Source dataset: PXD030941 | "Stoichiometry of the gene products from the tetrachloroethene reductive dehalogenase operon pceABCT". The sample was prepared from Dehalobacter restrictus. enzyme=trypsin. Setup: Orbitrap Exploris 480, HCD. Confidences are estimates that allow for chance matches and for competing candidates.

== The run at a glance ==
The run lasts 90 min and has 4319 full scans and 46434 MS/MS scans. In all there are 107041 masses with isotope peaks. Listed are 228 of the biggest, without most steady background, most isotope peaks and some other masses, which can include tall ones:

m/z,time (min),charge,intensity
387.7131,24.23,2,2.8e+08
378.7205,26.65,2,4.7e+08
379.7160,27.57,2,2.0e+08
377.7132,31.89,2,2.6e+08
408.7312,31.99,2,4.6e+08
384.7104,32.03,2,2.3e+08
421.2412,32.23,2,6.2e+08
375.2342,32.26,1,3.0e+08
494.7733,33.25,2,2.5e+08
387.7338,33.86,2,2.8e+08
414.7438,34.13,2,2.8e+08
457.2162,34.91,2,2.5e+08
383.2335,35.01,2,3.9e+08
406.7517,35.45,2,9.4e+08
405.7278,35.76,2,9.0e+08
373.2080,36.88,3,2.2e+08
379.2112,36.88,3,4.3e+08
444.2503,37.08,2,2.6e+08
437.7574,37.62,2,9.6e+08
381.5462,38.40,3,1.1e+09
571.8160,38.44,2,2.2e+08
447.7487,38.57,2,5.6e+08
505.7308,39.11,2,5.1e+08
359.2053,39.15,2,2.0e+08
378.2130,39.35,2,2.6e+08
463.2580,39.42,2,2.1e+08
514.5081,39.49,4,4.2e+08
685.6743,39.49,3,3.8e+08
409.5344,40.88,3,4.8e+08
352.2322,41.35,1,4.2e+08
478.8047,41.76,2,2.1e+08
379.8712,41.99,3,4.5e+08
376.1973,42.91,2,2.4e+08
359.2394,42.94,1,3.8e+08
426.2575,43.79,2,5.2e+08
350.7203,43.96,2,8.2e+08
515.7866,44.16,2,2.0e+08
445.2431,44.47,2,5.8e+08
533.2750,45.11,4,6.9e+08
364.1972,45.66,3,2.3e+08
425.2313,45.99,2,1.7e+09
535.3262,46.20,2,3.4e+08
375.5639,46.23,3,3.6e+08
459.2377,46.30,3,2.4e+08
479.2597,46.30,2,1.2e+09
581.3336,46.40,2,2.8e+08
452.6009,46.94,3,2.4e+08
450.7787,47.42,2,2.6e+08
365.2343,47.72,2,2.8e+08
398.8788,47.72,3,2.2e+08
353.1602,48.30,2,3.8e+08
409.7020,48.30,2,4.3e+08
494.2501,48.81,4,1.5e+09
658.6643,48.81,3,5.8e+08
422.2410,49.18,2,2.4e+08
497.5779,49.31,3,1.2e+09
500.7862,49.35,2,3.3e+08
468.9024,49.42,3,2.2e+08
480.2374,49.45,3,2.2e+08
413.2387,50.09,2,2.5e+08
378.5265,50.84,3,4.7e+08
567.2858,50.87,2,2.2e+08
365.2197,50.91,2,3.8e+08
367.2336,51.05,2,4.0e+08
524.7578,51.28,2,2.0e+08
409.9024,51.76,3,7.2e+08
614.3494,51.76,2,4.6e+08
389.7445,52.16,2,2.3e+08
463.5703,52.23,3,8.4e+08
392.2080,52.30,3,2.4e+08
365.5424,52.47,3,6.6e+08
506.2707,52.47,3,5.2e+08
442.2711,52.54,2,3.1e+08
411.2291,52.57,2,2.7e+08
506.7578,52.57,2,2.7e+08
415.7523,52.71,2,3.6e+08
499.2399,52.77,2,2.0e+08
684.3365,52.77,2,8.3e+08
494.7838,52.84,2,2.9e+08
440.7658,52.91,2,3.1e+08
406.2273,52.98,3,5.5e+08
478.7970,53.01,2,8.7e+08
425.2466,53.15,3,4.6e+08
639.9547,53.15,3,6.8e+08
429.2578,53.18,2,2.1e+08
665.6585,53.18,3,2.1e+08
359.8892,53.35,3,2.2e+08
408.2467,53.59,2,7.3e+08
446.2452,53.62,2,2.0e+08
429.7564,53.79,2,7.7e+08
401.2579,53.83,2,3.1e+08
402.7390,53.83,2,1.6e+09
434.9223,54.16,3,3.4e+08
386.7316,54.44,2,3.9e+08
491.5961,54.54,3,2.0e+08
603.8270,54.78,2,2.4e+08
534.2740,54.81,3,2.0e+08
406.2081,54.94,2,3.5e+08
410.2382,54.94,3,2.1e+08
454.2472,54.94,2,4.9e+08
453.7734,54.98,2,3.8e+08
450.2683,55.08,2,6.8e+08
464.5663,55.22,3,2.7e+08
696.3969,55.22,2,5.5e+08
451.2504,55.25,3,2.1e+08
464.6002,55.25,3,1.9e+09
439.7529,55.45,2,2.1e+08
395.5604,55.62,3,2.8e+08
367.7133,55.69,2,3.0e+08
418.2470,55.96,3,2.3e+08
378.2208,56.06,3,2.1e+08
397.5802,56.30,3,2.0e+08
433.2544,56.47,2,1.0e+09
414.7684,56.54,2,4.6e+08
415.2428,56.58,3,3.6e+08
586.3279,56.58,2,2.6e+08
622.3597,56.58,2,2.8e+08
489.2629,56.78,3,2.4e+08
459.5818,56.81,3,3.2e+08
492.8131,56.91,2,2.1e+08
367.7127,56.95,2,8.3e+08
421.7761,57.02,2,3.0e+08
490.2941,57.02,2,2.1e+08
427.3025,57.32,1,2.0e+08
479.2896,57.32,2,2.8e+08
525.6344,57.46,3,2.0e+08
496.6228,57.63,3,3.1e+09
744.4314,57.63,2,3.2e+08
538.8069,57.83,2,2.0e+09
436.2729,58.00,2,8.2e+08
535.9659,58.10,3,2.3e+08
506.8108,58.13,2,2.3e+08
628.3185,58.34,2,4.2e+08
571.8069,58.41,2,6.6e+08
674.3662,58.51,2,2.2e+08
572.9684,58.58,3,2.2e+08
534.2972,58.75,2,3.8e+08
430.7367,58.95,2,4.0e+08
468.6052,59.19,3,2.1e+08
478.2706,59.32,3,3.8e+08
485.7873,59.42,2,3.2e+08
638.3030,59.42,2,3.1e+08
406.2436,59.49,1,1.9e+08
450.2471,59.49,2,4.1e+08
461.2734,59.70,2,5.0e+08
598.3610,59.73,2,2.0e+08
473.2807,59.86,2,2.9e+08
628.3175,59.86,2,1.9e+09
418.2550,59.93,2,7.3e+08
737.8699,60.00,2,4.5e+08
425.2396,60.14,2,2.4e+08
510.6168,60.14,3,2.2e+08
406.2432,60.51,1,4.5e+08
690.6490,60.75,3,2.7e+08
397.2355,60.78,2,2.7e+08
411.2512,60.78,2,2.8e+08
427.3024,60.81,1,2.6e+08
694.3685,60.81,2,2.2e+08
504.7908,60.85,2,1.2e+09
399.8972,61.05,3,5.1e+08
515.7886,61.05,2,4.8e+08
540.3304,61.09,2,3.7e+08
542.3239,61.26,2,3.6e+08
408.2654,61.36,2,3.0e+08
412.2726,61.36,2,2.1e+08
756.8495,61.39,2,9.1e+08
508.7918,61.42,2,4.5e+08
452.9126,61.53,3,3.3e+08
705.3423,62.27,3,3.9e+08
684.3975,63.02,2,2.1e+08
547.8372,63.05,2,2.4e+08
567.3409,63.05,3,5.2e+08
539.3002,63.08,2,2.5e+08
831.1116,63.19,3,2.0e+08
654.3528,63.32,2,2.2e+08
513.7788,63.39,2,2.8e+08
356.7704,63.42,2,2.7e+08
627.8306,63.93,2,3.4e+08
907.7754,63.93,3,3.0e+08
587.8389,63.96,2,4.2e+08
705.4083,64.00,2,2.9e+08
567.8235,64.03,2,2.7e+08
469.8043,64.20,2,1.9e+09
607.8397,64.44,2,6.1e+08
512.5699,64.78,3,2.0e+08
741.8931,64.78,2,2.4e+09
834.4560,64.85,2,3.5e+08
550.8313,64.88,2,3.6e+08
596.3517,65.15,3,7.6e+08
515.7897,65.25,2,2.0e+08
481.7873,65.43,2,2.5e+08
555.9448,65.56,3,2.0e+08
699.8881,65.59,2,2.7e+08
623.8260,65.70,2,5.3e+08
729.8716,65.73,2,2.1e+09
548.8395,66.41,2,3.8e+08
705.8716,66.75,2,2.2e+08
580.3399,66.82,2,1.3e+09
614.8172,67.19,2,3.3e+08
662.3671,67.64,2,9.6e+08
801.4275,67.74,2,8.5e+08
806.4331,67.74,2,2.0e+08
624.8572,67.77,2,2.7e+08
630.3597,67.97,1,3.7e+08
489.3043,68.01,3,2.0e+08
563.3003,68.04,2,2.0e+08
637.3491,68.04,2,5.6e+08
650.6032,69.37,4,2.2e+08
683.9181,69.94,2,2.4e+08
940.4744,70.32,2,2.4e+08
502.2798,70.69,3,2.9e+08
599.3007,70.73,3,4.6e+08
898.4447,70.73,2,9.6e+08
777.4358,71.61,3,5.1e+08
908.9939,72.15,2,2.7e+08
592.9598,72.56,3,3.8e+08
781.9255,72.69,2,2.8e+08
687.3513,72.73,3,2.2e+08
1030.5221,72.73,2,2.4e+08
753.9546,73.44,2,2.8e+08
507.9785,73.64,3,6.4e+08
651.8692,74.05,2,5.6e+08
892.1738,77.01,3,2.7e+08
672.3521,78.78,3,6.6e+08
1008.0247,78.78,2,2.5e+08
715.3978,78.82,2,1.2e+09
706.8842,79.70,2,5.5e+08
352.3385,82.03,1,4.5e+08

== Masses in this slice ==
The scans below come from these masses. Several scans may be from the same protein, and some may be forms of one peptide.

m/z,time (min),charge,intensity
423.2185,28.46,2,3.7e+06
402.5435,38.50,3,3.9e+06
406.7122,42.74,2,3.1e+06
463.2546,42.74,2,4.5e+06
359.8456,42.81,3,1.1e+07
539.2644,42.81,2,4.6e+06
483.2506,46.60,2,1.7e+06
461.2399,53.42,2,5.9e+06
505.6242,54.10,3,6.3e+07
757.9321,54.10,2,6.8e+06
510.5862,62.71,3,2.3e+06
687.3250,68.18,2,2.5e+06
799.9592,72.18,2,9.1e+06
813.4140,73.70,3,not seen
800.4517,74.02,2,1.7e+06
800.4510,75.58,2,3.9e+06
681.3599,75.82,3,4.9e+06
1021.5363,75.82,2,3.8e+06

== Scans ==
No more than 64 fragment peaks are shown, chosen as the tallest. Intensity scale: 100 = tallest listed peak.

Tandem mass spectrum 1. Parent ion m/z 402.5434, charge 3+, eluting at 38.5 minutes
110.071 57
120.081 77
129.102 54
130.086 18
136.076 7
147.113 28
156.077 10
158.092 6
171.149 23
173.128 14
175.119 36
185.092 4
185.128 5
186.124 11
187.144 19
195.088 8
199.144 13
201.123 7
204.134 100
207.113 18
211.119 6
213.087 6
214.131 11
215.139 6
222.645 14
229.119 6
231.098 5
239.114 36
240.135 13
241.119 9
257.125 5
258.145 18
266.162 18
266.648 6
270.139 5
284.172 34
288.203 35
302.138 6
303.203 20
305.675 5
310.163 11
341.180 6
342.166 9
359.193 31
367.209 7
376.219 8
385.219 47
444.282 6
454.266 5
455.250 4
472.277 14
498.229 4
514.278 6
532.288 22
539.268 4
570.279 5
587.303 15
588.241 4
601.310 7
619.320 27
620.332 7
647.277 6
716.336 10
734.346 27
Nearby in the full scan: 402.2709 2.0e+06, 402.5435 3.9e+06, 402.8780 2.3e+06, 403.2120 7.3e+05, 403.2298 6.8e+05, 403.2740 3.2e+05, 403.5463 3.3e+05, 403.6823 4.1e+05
Proposed peptides: {"KETIDSFTHK": "secure"}
From: Citrate synthase (GQ588_13900, A0A857DNS5)
Ions assigned:
m/z 110.071: Imm-H
m/z 120.081: Imm-F
m/z 129.102: y1-H2O
m/z 130.086: y1-NH3
m/z 147.113: y1
m/z 187.144: internal TI-CO
m/z 201.123: internal ID-CO
m/z 211.119: internal TH-CO
m/z 213.087: internal ET-H2O
m/z 215.139: internal TI
m/z 229.119: internal ID
m/z 231.098: internal ET
m/z 239.114: internal TH
m/z 240.135: b2-H2O
m/z 241.119: b2-NH3
m/z 258.145: b2
m/z 266.162: y2-H2O
m/z 266.648: y4++
m/z 284.172: y2
m/z 310.163: y5++
m/z 341.180: b3-H2O
m/z 342.166: b3-NH3
m/z 359.193: b3
m/z 367.209: y3-H2O
m/z 385.219: y3
m/z 444.282: a4
m/z 454.266: b4-H2O
m/z 455.250: b4-NH3
m/z 472.277: b4
m/z 514.278: y4-H2O
m/z 532.288: y4
m/z 539.268: y9++
m/z 570.279: b5-NH3
m/z 587.303: b5
m/z 601.310: y5-H2O
m/z 619.320: y5
m/z 716.336: y6-H2O
m/z 734.346: y6

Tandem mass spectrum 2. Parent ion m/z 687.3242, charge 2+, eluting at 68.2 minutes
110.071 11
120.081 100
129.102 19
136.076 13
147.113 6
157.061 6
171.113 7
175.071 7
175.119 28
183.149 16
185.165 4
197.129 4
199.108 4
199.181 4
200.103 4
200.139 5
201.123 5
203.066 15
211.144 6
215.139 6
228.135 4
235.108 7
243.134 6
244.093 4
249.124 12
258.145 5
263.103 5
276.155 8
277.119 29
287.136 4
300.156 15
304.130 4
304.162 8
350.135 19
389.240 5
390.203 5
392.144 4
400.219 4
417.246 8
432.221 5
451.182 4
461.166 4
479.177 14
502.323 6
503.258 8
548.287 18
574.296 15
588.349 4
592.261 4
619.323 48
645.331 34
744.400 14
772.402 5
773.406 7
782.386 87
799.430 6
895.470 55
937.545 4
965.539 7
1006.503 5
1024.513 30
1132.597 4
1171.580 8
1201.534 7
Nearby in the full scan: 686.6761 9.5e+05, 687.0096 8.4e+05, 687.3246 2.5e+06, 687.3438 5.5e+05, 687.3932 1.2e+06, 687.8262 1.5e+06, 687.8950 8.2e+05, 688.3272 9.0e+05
Proposed peptides: {"SDFELYAMIER": "secure"}
From: Citrate synthase (GQ588_13900, A0A857DNS5)
Ions assigned:
m/z 120.081: Imm-F
m/z 136.076: Imm-Y
m/z 175.071: a2
m/z 175.119: y1
m/z 203.066: b2
m/z 215.139: internal EL-CO
m/z 235.108: internal YA
m/z 243.134: internal EL
m/z 249.124: internal FE-CO
m/z 263.103: internal DF
m/z 277.119: internal FE
m/z 287.136: y2-NH3
m/z 304.162: y2
m/z 350.135: b3
m/z 390.203: internal FEL
m/z 392.144: internal DFE
m/z 400.219: y3-NH3
m/z 417.246: y3
m/z 451.182: a4
m/z 461.166: b4-H2O
m/z 479.177: b4
m/z 548.287: y4
m/z 592.261: b5
m/z 619.323: y5
m/z 782.386: y6
m/z 895.470: y7
m/z 1006.503: y8-H2O
m/z 1024.513: y8
m/z 1171.580: y9

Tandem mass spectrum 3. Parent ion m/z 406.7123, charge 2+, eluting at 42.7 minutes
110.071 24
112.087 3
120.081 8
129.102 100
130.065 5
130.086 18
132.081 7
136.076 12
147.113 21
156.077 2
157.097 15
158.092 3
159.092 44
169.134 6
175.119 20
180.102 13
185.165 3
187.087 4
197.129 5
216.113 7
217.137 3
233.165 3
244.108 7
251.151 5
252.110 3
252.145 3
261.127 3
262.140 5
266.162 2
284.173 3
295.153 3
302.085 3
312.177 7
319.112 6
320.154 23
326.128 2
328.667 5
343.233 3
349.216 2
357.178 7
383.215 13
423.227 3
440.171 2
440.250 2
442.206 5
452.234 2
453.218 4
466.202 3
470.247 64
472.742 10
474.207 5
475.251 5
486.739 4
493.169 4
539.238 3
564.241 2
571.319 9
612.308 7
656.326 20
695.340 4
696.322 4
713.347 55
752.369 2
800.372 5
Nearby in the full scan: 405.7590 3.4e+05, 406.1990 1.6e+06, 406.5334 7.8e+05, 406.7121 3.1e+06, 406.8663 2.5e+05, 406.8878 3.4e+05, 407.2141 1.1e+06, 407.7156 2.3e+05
Proposed peptides: {"VGWSAHR": "secure"}
From: Citrate synthase (GQ588_13900, A0A857DNS5)
Ions assigned:
m/z 110.071: Imm-H
m/z 112.087: Imm-R-NH3
m/z 129.102: a2
m/z 157.097: b2
m/z 158.092: y1-NH3
m/z 159.092: Imm-W
m/z 175.119: y1
m/z 216.113: internal GW-CO
m/z 244.108: internal GW
m/z 295.153: y2-NH3
m/z 312.177: y2
m/z 320.154: y5-NH3++
m/z 328.667: y5++
m/z 357.178: y6++
m/z 383.215: y3
m/z 452.234: y4-H2O
m/z 453.218: y4-NH3
m/z 470.247: y4
m/z 656.326: y5
m/z 695.340: y6-H2O
m/z 696.322: y6-NH3
m/z 713.347: y6

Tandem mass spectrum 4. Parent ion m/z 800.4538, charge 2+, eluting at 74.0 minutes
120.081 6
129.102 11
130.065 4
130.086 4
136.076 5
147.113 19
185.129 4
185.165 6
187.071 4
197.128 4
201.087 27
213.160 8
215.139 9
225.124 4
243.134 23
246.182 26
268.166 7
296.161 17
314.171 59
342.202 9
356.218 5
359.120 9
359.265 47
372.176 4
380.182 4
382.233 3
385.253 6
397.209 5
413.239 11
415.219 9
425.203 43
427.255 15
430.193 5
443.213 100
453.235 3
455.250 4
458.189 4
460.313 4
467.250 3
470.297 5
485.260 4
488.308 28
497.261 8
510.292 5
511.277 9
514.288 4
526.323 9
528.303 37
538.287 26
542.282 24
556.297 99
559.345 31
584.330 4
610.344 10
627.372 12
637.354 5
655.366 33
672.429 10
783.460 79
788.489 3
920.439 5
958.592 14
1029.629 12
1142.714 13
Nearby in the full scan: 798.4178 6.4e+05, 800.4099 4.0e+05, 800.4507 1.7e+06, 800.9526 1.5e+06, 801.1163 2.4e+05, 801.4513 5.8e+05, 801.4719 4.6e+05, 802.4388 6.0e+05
Proposed peptides: {"N(+0.98)GEGVLAGLTNISLIK": "favoured"}
From: Citrate synthase (GQ588_13900, A0A857DNS5), if the peptide is right
Ions assigned:
m/z 129.102: y1-H2O
m/z 130.086: y1-NH3
m/z 147.113: y1
m/z 359.120: b4
m/z 430.193: a5
m/z 458.189: b5
m/z 460.313: y4
m/z 788.489: y7
m/z 958.592: y9
m/z 1029.629: y10
m/z 1142.714: y11

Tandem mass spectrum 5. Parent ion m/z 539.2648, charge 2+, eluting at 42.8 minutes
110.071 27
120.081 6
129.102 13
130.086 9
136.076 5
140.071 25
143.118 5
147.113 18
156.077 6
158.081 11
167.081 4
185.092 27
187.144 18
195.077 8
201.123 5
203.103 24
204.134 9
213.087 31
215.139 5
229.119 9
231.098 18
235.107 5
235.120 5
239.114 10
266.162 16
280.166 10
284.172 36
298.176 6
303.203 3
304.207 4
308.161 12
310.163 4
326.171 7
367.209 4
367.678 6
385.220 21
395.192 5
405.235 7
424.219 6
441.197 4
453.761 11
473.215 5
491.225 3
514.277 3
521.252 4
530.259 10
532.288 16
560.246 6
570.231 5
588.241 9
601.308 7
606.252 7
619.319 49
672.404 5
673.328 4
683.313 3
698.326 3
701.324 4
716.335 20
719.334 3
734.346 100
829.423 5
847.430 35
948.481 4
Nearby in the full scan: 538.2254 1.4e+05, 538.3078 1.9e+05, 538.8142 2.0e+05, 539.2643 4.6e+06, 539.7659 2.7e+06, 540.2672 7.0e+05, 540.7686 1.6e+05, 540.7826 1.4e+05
Against scan 1, the neutral mass is about 128.09 Da lighter. The peaks in common include scan 1's y1, y2, y3, y4, y5, y5++ and y6. Moved by the same mass: that scan's b3 to 231.098 (b2 here).
Proposed peptides: {"ETIDSFTHK": "secure"}
From: Citrate synthase (GQ588_13900, A0A857DNS5)
Ions assigned:
m/z 110.071: Imm-H
m/z 120.081: Imm-F
m/z 129.102: y1-H2O
m/z 130.086: y1-NH3
m/z 147.113: y1
m/z 187.144: internal TI-CO
m/z 201.123: internal ID-CO
m/z 203.103: a2
m/z 213.087: b2-H2O
m/z 215.139: internal TI
m/z 229.119: internal ID
m/z 231.098: b2
m/z 235.107: internal SF
m/z 239.114: internal TH
m/z 266.162: y2-H2O
m/z 284.172: y2
m/z 310.163: y5++
m/z 326.171: b3-H2O
m/z 367.209: y3-H2O
m/z 367.678: y6++
m/z 385.220: y3
m/z 424.219: y7++
m/z 441.197: b4-H2O
m/z 473.215: internal SFTH
m/z 514.277: y4-H2O
m/z 530.259: precursor-H2O++
m/z 532.288: y4
m/z 601.308: y5-H2O
m/z 619.319: y5
m/z 716.335: y6-H2O
m/z 734.346: y6
m/z 829.423: y7-H2O
m/z 847.430: y7
m/z 948.481: y8

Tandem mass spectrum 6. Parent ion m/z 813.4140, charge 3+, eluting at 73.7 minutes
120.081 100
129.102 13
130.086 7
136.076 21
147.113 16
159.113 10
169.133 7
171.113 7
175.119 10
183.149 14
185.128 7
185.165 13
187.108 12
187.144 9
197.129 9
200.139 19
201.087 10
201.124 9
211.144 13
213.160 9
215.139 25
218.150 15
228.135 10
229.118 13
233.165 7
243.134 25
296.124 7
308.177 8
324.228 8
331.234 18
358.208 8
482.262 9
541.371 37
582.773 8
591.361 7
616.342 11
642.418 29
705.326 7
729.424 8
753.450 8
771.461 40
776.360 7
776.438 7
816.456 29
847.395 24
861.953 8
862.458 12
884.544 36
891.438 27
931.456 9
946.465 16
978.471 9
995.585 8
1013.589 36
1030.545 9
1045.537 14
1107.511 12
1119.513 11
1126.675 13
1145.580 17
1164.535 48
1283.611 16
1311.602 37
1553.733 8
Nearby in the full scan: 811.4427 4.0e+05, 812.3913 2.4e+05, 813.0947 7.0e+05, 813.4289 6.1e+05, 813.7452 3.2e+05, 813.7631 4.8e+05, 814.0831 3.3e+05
Proposed peptides: {"SVLTLASYDETIDDVSLDNVLR": "probable"}
From: Citrate synthase (GQ588_13900, A0A857DNS5)
Ions assigned:
m/z 136.076: Imm-Y
m/z 159.113: a2
m/z 175.119: y1
m/z 187.108: b2
m/z 616.342: y5
m/z 729.424: y6
m/z 816.456: y7
m/z 1030.545: y9
m/z 1145.580: y10

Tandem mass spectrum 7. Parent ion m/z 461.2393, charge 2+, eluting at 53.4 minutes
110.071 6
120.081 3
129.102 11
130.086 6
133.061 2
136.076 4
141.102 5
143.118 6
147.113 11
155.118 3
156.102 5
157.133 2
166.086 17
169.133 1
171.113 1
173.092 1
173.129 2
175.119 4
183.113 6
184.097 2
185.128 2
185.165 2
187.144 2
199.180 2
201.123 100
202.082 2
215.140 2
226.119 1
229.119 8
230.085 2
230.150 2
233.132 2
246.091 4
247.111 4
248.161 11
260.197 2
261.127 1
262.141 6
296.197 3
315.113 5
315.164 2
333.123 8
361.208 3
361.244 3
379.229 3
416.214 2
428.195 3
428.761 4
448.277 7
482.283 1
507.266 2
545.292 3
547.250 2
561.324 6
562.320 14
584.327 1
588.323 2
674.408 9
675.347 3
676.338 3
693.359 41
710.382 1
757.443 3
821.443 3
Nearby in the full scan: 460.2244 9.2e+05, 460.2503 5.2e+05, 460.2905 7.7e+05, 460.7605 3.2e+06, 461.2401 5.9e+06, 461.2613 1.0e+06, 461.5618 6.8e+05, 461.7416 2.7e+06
Proposed peptides: {"DIMNSLTK": "secure"}
From: Citrate synthase (GQ588_13900, A0A857DNS5)
Ions assigned:
m/z 129.102: y1-H2O
m/z 130.086: y1-NH3
m/z 147.113: y1
m/z 187.144: internal LT-CO
m/z 201.123: a2
m/z 202.082: internal NS
m/z 215.140: internal LT
m/z 229.119: b2
m/z 230.150: y2-H2O
m/z 246.091: internal MN
m/z 248.161: y2
m/z 315.113: internal MNS-H2O
m/z 315.164: internal NSL
m/z 333.123: internal MNS
m/z 361.244: y3
m/z 416.214: internal NSLT
m/z 448.277: y4
m/z 545.292: y5-NH3
m/z 562.320: y5
m/z 675.347: y6-H2O
m/z 676.338: y6-NH3
m/z 693.359: y6
Probably co-isolated: VM(+15.99)LSLVDK/2 at m/z 460.76, with b2 247.111, y2 262.141, y3 361.208, y5 561.324, y6 674.408, y7 821.443

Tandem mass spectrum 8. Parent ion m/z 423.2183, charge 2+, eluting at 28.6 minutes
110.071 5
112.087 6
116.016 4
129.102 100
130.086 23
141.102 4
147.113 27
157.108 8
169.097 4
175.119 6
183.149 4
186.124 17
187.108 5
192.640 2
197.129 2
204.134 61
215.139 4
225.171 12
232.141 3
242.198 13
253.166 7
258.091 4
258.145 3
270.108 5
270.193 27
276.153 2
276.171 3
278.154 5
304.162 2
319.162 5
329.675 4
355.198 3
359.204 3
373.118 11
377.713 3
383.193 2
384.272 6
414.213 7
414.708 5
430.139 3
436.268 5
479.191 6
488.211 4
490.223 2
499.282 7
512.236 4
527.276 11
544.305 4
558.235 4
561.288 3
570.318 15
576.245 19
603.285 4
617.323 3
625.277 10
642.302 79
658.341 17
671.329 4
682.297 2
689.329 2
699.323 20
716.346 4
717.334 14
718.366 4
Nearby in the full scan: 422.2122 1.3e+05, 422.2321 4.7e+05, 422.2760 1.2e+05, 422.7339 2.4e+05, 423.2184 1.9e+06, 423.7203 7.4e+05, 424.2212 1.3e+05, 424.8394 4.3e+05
Proposed peptides: {"RIPC(+57.02)DGK": "secure"}
From: Citrate synthase (GQ588_13900, A0A857DNS5)
Ions assigned:
m/z 112.087: Imm-R-NH3
m/z 129.102: y1-H2O
m/z 130.086: y1-NH3
m/z 147.113: y1
m/z 186.124: y2-H2O
m/z 187.108: y2-NH3
m/z 204.134: y2
m/z 242.198: a2
m/z 253.166: b2-NH3
m/z 258.091: internal PC(+57.02)
m/z 270.193: b2
m/z 319.162: y3
m/z 373.118: internal PC(+57.02)D
m/z 414.213: precursor-H2O++
m/z 414.708: precursor-NH3++
m/z 430.139: internal PC(+57.02)DG
m/z 479.191: y4
m/z 499.282: a4
m/z 527.276: b4
m/z 558.235: y5-H2O
m/z 576.245: y5
m/z 625.277: b5-NH3
m/z 642.302: b5
m/z 671.329: a6
m/z 682.297: b6-NH3
m/z 689.329: y6
m/z 699.323: b6

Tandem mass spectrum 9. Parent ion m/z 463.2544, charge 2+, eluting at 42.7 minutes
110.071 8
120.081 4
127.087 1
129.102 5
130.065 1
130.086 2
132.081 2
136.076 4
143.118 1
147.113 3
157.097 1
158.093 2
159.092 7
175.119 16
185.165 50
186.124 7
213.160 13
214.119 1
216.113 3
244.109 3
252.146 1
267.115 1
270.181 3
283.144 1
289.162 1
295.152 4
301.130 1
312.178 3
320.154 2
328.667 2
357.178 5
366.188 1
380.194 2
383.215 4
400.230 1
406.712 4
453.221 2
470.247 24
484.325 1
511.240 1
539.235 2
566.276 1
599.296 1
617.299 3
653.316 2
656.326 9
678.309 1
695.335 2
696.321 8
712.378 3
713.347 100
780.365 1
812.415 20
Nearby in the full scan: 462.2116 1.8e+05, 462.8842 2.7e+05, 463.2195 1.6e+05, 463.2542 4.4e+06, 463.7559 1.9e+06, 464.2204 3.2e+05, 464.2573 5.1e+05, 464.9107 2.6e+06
Compared with scan 3, this peptide measures about 113.08 Da heavier. The two peak together, so the shorter may have broken off the longer in the ion source. Shared peaks include scan 3's y1, y2, y3, y4, y5, y5++, y6 and y6++. Shifted by that mass: scan 3's b2 to 270.181 (b3 here).
Proposed peptides: {"IVGWSAHR": "secure"}
From: Citrate synthase (GQ588_13900, A0A857DNS5)
Ions assigned:
m/z 110.071: Imm-H
m/z 129.102: internal VG-CO
m/z 157.097: internal VG
m/z 158.093: y1-NH3
m/z 159.092: Imm-W
m/z 175.119: y1
m/z 185.165: a2
m/z 213.160: b2
m/z 216.113: internal GW-CO
m/z 244.109: internal GW
m/z 270.181: b3
m/z 295.152: y2-NH3
m/z 312.178: y2
m/z 320.154: y5-NH3++
m/z 328.667: y5++
m/z 357.178: y6++
m/z 366.188: y3-NH3
m/z 383.215: y3
m/z 406.712: y7++
m/z 453.221: y4-NH3
m/z 470.247: y4
m/z 656.326: y5
m/z 695.335: y6-H2O
m/z 696.321: y6-NH3
m/z 713.347: y6
m/z 812.415: y7

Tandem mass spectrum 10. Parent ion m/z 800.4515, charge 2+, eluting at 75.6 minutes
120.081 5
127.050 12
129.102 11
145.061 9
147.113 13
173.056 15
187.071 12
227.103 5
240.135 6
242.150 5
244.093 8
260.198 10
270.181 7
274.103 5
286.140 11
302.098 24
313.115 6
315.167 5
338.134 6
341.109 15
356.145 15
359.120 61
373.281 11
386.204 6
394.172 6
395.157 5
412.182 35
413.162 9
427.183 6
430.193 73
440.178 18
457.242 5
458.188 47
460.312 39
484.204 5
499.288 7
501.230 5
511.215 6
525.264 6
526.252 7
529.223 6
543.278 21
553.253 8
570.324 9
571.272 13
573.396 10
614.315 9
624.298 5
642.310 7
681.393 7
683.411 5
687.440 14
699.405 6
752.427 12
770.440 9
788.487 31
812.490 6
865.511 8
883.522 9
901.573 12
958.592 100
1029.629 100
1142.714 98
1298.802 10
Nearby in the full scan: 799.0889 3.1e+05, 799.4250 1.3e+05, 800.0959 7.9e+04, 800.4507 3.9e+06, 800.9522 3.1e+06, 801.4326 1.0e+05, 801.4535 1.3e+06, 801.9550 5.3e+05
Proposed peptides: {"N(+0.98)GEGVLAGLTNISLIK": "secure"}
From: Citrate synthase (GQ588_13900, A0A857DNS5)
Ions assigned:
m/z 129.102: y1-H2O
m/z 145.061: a2
m/z 147.113: y1
m/z 173.056: b2
m/z 187.071: internal GE
m/z 242.150: internal LAG
m/z 244.093: internal GEG
m/z 260.198: y2
m/z 270.181: internal GVL
m/z 274.103: a3
m/z 286.140: internal EGV
m/z 302.098: b3
m/z 315.167: internal NIS
m/z 341.109: b4-H2O
m/z 359.120: b4
m/z 373.281: y3
m/z 386.204: internal GLTN
m/z 430.193: a5
m/z 440.178: b5-H2O
m/z 458.188: b5
m/z 460.312: y4
m/z 543.278: a6
m/z 571.272: b6
m/z 573.396: y5
m/z 614.315: a7
m/z 624.298: b7-H2O
m/z 642.310: b7
m/z 687.440: y6
m/z 788.487: y7
m/z 901.573: y8
m/z 958.592: y9
m/z 1029.629: y10
m/z 1142.714: y11
m/z 1298.802: y13

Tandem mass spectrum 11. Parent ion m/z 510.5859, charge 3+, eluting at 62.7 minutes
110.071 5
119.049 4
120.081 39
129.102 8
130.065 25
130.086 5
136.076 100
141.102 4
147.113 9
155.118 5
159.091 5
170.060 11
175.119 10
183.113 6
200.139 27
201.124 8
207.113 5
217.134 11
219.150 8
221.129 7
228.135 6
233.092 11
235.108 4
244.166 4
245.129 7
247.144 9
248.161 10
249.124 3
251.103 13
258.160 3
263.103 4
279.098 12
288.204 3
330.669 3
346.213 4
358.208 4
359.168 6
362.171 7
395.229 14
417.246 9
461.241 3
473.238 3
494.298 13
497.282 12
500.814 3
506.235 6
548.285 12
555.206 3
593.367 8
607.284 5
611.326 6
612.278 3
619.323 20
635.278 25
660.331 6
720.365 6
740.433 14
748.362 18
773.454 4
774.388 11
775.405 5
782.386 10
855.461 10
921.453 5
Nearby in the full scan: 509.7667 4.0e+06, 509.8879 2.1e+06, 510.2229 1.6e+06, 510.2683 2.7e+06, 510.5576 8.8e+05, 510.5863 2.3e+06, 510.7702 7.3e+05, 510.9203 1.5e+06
Compared with scan 2, the neutral mass is about 156.10 Da heavier. Shared peaks include scan 2's y1, y3, y4, y5 and y6. Shifted by that mass: scan 2's b2 to 359.168 (b3 here), b3 to 506.235 (b4 here), b4 to 635.278 (b5 here), b5 to 748.362 (b6 here).
Proposed peptides: {"RSDFELYAMIER": "secure"}
From: Citrate synthase (GQ588_13900, A0A857DNS5)
Ions assigned:
m/z 120.081: Imm-F
m/z 136.076: Imm-Y
m/z 175.119: y1
m/z 359.168: b3
m/z 417.246: y3
m/z 506.235: b4
m/z 548.285: y4
m/z 607.284: a5
m/z 619.323: y5
m/z 635.278: b5
m/z 720.365: a6
m/z 748.362: b6
m/z 782.386: y6
Probably co-isolated: YDFVVFTK/2 at m/z 509.77, with y1 147.113, y2 248.161, b2 279.098, y3 395.229, y4 494.298, y5 593.367, y6 740.433, y7 855.461

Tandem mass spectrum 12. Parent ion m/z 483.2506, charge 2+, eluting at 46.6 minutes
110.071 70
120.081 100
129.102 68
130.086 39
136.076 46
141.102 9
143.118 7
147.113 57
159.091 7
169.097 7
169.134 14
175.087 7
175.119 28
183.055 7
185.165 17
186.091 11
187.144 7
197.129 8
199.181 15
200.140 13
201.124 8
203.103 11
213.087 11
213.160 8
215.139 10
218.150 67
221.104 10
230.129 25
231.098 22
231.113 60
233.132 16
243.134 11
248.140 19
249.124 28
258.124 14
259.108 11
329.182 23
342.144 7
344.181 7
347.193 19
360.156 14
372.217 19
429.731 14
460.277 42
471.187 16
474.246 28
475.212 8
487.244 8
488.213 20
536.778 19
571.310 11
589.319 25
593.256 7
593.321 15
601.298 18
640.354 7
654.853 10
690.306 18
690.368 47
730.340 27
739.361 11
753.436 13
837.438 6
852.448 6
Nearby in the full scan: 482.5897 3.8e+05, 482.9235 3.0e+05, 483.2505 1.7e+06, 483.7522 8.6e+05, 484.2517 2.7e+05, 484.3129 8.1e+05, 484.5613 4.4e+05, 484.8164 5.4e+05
Proposed peptides: {"QFTELEAK": "secure"}
From: Citrate synthase (GQ588_13900, A0A857DNS5)
Ions assigned:
m/z 120.081: Imm-F
m/z 129.102: y1-H2O
m/z 130.086: y1-NH3
m/z 147.113: y1
m/z 200.140: y2-H2O
m/z 201.124: y2-NH3
m/z 203.103: internal TE-CO
m/z 213.087: internal TE-H2O
m/z 215.139: internal EL-CO
m/z 218.150: y2
m/z 231.098: internal TE
m/z 231.113: internal FT-H2O
m/z 243.134: internal EL
m/z 248.140: a2
m/z 249.124: internal FT
m/z 258.124: b2-H2O
m/z 259.108: b2-NH3
m/z 329.182: y3-H2O
m/z 344.181: internal TEL
m/z 347.193: y3
m/z 360.156: b3-NH3
m/z 460.277: y4
m/z 474.246: precursor-H2O++
m/z 488.213: b4-H2O
m/z 571.310: y5-H2O
m/z 589.319: y5
m/z 601.298: b5-H2O
m/z 690.368: y6
m/z 730.340: b6-H2O
m/z 837.438: y7

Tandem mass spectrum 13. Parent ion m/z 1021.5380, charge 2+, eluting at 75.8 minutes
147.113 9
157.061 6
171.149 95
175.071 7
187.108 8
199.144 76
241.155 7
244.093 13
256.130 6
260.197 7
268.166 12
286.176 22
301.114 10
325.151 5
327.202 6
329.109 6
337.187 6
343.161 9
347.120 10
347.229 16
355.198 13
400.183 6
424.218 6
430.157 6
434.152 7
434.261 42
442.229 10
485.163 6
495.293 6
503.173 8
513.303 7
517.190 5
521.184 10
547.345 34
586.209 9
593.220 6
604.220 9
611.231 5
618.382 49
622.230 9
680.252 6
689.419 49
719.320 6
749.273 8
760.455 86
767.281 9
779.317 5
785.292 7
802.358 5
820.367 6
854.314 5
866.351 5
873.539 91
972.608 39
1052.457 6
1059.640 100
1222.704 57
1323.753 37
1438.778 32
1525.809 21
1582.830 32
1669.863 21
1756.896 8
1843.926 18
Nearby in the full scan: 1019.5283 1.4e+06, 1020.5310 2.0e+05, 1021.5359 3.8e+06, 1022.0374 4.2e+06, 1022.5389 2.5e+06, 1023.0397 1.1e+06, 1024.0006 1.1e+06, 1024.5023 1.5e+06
Proposed peptides: {"VVSSSGSDTYSVIAAALSSLK": "secure"}
From: Citrate synthase (GQ588_13900, A0A857DNS5)
Ions assigned:
m/z 147.113: y1
m/z 157.061: internal SS-H2O
m/z 171.149: a2
m/z 175.071: internal SS
m/z 187.108: internal VS
m/z 199.144: b2
m/z 260.197: y2
m/z 268.166: b3-H2O
m/z 286.176: b3
m/z 327.202: internal IAAA
m/z 347.120: internal SGSD
m/z 347.229: y3
m/z 355.198: b4-H2O
m/z 434.261: y4
m/z 442.229: b5-H2O
m/z 547.345: y5
m/z 618.382: y6
m/z 689.419: y7
m/z 719.320: b8
m/z 760.455: y8
m/z 802.358: b9-H2O
m/z 820.367: b9
m/z 873.539: y9
m/z 972.608: y10
m/z 1052.457: b11-H2O
m/z 1059.640: y11
m/z 1222.704: y12
m/z 1323.753: y13
m/z 1438.778: y14
m/z 1525.809: y15
m/z 1582.830: y16
m/z 1669.863: y17
m/z 1756.896: y18
m/z 1843.926: y19

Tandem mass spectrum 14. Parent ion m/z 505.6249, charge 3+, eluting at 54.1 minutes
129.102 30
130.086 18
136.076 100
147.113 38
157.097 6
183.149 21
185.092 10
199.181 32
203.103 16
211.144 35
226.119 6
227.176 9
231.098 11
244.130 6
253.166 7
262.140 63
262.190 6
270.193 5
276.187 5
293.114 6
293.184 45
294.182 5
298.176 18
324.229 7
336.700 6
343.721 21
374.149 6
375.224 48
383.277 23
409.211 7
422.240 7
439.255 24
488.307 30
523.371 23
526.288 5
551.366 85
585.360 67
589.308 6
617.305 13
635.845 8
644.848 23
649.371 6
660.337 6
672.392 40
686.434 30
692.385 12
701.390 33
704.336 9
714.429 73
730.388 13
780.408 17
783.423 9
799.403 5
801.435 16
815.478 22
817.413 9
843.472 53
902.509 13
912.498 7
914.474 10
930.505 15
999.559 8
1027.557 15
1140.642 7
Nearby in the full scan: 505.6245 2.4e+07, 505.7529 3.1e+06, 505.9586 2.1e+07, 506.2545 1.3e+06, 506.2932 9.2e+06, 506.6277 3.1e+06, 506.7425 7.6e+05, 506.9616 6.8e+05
Proposed peptides: {"IIRPAYESPLIDK": "secure"}
From: Citrate synthase (GQ588_13900, A0A857DNS5)
Ions assigned:
m/z 129.102: y1-H2O
m/z 130.086: y1-NH3
m/z 136.076: Imm-Y
m/z 147.113: y1
m/z 157.097: internal SP-CO
m/z 183.149: internal PL-CO
m/z 185.092: internal SP
m/z 199.181: a2
m/z 211.144: internal PL
m/z 227.176: b2
m/z 244.130: y2-H2O
m/z 262.140: y2
m/z 270.193: internal IR
m/z 276.187: b5++
m/z 293.114: internal YE
m/z 293.184: y5++
m/z 298.176: internal SPL
m/z 324.229: internal PLI
m/z 336.700: y6++
m/z 375.224: y3
m/z 383.277: b3
m/z 422.240: b7++
m/z 439.255: internal PLID
m/z 488.307: y4
m/z 523.371: a5
m/z 551.366: b5
m/z 585.360: y5
m/z 635.845: y11-H2O++
m/z 644.848: y11++
m/z 672.392: y6
m/z 686.434: a6
m/z 692.385: y12-H2O++
m/z 701.390: y12++
m/z 714.429: b6
m/z 783.423: y7-H2O
m/z 801.435: y7
m/z 815.478: a7
m/z 843.472: b7
m/z 902.509: a8
m/z 912.498: b8-H2O
m/z 930.505: b8
m/z 999.559: a9
m/z 1027.557: b9
m/z 1140.642: b10

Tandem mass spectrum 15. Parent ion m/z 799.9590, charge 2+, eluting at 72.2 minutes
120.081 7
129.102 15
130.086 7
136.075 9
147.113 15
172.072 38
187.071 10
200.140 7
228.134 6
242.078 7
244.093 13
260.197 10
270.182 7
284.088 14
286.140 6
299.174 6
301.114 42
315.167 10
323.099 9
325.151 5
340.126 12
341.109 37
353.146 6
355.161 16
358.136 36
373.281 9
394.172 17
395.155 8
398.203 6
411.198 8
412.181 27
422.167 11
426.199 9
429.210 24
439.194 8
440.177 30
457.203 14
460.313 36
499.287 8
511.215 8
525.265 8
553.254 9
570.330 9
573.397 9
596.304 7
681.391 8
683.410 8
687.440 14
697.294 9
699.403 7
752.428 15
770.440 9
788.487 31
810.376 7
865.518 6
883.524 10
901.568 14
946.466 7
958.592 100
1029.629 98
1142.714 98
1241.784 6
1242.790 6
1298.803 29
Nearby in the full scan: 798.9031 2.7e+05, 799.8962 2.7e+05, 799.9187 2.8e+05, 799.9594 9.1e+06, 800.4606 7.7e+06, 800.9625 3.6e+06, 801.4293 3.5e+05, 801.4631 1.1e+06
Compared with scan 10, the neutral mass is about 0.99 Da lighter. The peaks in common include that scan's y5, y6, y7, y8, y9, y10, y11 and y13. Shifted by that mass: that scan's b2 to 172.072, b3 to 301.114, b4 to 358.136, b5 to 457.203.
Proposed peptides: {"NGEGVLAGLTNISLIK": "secure"}
From: Citrate synthase (GQ588_13900, A0A857DNS5)
Ions assigned:
m/z 129.102: y1-H2O
m/z 130.086: y1-NH3
m/z 147.113: y1
m/z 172.072: b2
m/z 187.071: internal GE
m/z 200.140: internal NI-CO
m/z 228.134: internal NI
m/z 244.093: internal GEG
m/z 260.197: y2
m/z 270.182: internal GVL
m/z 284.088: b3-NH3
m/z 286.140: internal EGV
m/z 301.114: b3
m/z 315.167: internal NIS
m/z 340.126: b4-H2O
m/z 341.109: b4-NH3
m/z 358.136: b4
m/z 373.281: y3
m/z 429.210: a5
m/z 439.194: b5-H2O
m/z 440.177: b5-NH3
m/z 457.203: b5
m/z 460.313: y4
m/z 573.397: y5
m/z 687.440: y6
m/z 788.487: y7
m/z 901.568: y8
m/z 958.592: y9
m/z 1029.629: y10
m/z 1142.714: y11
m/z 1241.784: y12
m/z 1242.790: y12 M+1
m/z 1298.803: y13

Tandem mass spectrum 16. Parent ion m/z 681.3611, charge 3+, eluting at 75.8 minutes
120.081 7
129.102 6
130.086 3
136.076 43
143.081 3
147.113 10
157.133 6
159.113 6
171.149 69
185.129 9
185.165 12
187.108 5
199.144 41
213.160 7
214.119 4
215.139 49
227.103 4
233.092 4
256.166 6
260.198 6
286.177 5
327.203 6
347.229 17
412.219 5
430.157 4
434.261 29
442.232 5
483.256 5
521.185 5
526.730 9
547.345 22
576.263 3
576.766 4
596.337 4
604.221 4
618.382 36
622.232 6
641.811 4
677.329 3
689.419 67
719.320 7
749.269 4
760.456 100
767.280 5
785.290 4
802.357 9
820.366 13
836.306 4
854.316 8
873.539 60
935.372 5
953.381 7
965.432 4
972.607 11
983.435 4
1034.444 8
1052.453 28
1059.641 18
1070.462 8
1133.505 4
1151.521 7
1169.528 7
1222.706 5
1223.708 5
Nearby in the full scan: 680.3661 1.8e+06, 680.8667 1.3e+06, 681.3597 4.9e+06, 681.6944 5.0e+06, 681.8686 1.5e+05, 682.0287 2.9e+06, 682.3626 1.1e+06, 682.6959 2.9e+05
Same neutral mass as scan 13, at another charge and at about the same time. Shared peaks include that scan's y5, y6, y7, y8, y9, y10, y11 and y12.
Proposed peptides: {"VVSSSGSDTYSVIAAALSSLK": "secure"}
From: Citrate synthase (GQ588_13900, A0A857DNS5)
Ions assigned:
m/z 129.102: y1-H2O
m/z 130.086: y1-NH3
m/z 136.076: Imm-Y
m/z 143.081: internal AA
m/z 147.113: y1
m/z 157.133: internal IA-CO
m/z 159.113: internal VS-CO
m/z 171.149: a2
m/z 185.129: internal IA
m/z 185.165: internal VI-CO
m/z 187.108: internal VS
m/z 199.144: b2
m/z 213.160: internal VI
m/z 214.119: internal AAA
m/z 256.166: internal IAA
m/z 260.198: y2
m/z 286.177: b3
m/z 327.203: internal IAAA
m/z 347.229: y3
m/z 434.261: y4
m/z 442.232: b5-H2O
m/z 547.345: y5
m/z 618.382: y6
m/z 689.419: y7
m/z 719.320: b8
m/z 760.456: y8
m/z 802.357: b9-H2O
m/z 820.366: b9
m/z 873.539: y9
m/z 972.607: y10
m/z 983.435: b10
m/z 1052.453: b11-H2O
m/z 1059.641: y11
m/z 1070.462: b11
m/z 1151.521: b12-H2O
m/z 1169.528: b12
m/z 1222.706: y12
m/z 1223.708: y12 M+1

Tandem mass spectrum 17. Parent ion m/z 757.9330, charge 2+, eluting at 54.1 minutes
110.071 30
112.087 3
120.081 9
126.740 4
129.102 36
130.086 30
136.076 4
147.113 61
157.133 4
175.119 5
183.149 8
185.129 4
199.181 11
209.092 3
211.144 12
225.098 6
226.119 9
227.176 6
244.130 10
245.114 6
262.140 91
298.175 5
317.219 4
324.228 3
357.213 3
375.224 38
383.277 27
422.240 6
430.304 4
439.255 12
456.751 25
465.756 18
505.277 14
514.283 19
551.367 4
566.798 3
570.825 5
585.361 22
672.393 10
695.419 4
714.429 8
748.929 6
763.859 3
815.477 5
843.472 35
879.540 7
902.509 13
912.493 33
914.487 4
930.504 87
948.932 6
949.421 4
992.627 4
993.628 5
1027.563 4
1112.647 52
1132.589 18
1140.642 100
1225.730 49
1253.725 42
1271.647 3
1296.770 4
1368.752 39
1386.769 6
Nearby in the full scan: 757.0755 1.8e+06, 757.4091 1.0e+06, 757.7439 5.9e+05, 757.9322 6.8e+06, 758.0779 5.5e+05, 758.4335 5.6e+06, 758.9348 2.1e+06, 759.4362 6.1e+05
The same neutral mass as scan 14, at another charge and at about the same time. Recurring here: that scan's b8, b9, b10, y1, y2, y3, y5 and y6.
Proposed peptides: {"IIRPAYESPLIDK": "secure"}
From: Citrate synthase (GQ588_13900, A0A857DNS5)
Ions assigned:
m/z 112.087: Imm-R-NH3
m/z 129.102: y1-H2O
m/z 130.086: y1-NH3
m/z 136.076: Imm-Y
m/z 147.113: y1
m/z 183.149: internal PL-CO
m/z 199.181: a2
m/z 211.144: internal PL
m/z 227.176: b2
m/z 244.130: y2-H2O
m/z 245.114: y2-NH3
m/z 262.140: y2
m/z 298.175: internal SPL
m/z 324.228: internal PLI
m/z 357.213: y3-H2O
m/z 375.224: y3
m/z 383.277: b3
m/z 422.240: b7++
m/z 439.255: internal PLID
m/z 456.751: b8-H2O++
m/z 465.756: b8++
m/z 505.277: b9-H2O++
m/z 514.283: b9++
m/z 551.367: b5
m/z 566.798: y10++
m/z 570.825: b10++
m/z 585.361: y5
m/z 672.393: y6
m/z 714.429: b6
m/z 748.929: precursor-H2O++
m/z 815.477: a7
m/z 843.472: b7
m/z 902.509: a8
m/z 912.493: b8-H2O
m/z 930.504: b8
m/z 1027.563: b9
m/z 1112.647: a10
m/z 1132.589: y10
m/z 1140.642: b10
m/z 1225.730: a11
m/z 1253.725: b11
m/z 1368.752: b12

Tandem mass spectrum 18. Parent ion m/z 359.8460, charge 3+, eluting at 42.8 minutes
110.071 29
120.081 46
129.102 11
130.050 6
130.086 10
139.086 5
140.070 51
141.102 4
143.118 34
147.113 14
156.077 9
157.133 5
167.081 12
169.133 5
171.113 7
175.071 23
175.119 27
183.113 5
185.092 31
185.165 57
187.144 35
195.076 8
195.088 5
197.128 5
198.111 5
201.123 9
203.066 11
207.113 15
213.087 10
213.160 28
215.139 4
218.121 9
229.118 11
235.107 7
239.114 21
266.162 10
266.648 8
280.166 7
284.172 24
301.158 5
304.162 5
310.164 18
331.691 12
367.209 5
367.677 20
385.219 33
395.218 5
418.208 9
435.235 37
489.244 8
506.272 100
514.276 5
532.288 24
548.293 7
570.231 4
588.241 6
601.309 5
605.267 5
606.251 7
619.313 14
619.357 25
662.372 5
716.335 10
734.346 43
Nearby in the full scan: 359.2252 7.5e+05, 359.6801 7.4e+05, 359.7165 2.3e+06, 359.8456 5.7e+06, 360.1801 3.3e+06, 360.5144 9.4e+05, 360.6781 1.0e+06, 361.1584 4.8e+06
Same neutral mass as scan 5, at another charge and at about the same time. Recurring here: scan 5's y1, y2, y3, y4, y5++, y6 and y6++.
Proposed peptides: {"ETIDSFTHK": "secure"}
From: Citrate synthase (GQ588_13900, A0A857DNS5)
Ions assigned:
m/z 110.071: Imm-H
m/z 120.081: Imm-F
m/z 129.102: y1-H2O
m/z 130.086: y1-NH3
m/z 147.113: y1
m/z 213.087: b2-H2O
m/z 266.162: y2-H2O
m/z 266.648: y4++
m/z 284.172: y2
m/z 301.158: y5-H2O++
m/z 310.164: y5++
m/z 367.209: y3-H2O
m/z 367.677: y6++
m/z 385.219: y3
m/z 514.276: y4-H2O
m/z 532.288: y4
m/z 601.309: y5-H2O
m/z 716.335: y6-H2O
m/z 734.346: y6

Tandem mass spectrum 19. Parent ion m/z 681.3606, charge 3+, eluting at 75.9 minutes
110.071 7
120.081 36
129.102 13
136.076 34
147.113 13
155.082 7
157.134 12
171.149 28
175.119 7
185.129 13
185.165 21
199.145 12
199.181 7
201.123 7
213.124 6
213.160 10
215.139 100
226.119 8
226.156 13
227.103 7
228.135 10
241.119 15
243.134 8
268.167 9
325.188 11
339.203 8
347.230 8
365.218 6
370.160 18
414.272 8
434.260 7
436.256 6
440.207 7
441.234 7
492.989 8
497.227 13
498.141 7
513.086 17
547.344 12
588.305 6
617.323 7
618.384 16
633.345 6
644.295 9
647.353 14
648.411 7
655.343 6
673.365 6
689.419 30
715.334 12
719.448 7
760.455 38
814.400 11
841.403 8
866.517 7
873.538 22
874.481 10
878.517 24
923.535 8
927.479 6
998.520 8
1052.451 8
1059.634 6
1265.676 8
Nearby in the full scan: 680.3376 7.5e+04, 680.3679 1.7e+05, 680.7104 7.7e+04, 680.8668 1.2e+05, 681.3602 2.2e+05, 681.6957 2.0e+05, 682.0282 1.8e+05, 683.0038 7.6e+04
Same neutral mass as scan 13, in a different charge state and at about the same time. Recurring here: scan 13's y3, y4, y5, y6, y7, y8, y9 and y11.
Proposed peptides: {"VVSSSGSDTYSVIAAALSSLK": "secure"}
From: Citrate synthase (GQ588_13900, A0A857DNS5)
Ions assigned:
m/z 129.102: y1-H2O
m/z 136.076: Imm-Y
m/z 147.113: y1
m/z 171.149: a2
m/z 199.145: b2
m/z 268.167: b3-H2O
m/z 347.230: y3
m/z 434.260: y4
m/z 547.344: y5
m/z 618.384: y6
m/z 689.419: y7
m/z 760.455: y8
m/z 873.538: y9
m/z 1052.451: b11-H2O
m/z 1059.634: y11

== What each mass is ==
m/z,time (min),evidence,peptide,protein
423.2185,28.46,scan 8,RIPC(+57.02)DGK,Citrate synthase (A0A857DNS5)
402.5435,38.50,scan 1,KETIDSFTHK,Citrate synthase (A0A857DNS5)
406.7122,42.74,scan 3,VGWSAHR,Citrate synthase (A0A857DNS5)
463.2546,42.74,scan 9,IVGWSAHR,Citrate synthase (A0A857DNS5)
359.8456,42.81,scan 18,ETIDSFTHK,Citrate synthase (A0A857DNS5)
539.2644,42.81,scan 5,ETIDSFTHK,Citrate synthase (A0A857DNS5)
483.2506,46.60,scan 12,QFTELEAK,Citrate synthase (A0A857DNS5)
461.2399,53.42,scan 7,DIMNSLTK,Citrate synthase (A0A857DNS5)
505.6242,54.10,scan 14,IIRPAYESPLIDK,Citrate synthase (A0A857DNS5)
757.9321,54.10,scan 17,IIRPAYESPLIDK,Citrate synthase (A0A857DNS5)
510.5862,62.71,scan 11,RSDFELYAMIER,Citrate synthase (A0A857DNS5)
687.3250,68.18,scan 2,SDFELYAMIER,Citrate synthase (A0A857DNS5)
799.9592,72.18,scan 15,NGEGVLAGLTNISLIK,Citrate synthase (A0A857DNS5)
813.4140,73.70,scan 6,SVLTLASYDETIDDVSLDNVLR,Citrate synthase (A0A857DNS5)
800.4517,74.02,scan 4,N(+0.98)GEGVLAGLTNISLIK (uncertain),"Citrate synthase (A0A857DNS5), if the peptide is right"
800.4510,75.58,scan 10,N(+0.98)GEGVLAGLTNISLIK,Citrate synthase (A0A857DNS5)
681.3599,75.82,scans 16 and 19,VVSSSGSDTYSVIAAALSSLK,Citrate synthase (A0A857DNS5)
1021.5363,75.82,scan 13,VVSSSGSDTYSVIAAALSSLK,Citrate synthase (A0A857DNS5)

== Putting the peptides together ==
- Scans 1, 2, 3, 5, 6, 7, 8, 9, 10, 11, 12, 13, 14, 15, 16, 17, 18 and 19: 13 peptides of Citrate synthase (GQ588_13900, A0A857DNS5). These scans cover residues 6-15, 44-59, 68-74, 144-173, 226-233, 257-277, 359-370, 417-424 and 434-446 of its 454 residues. Scan 4 may belong here too.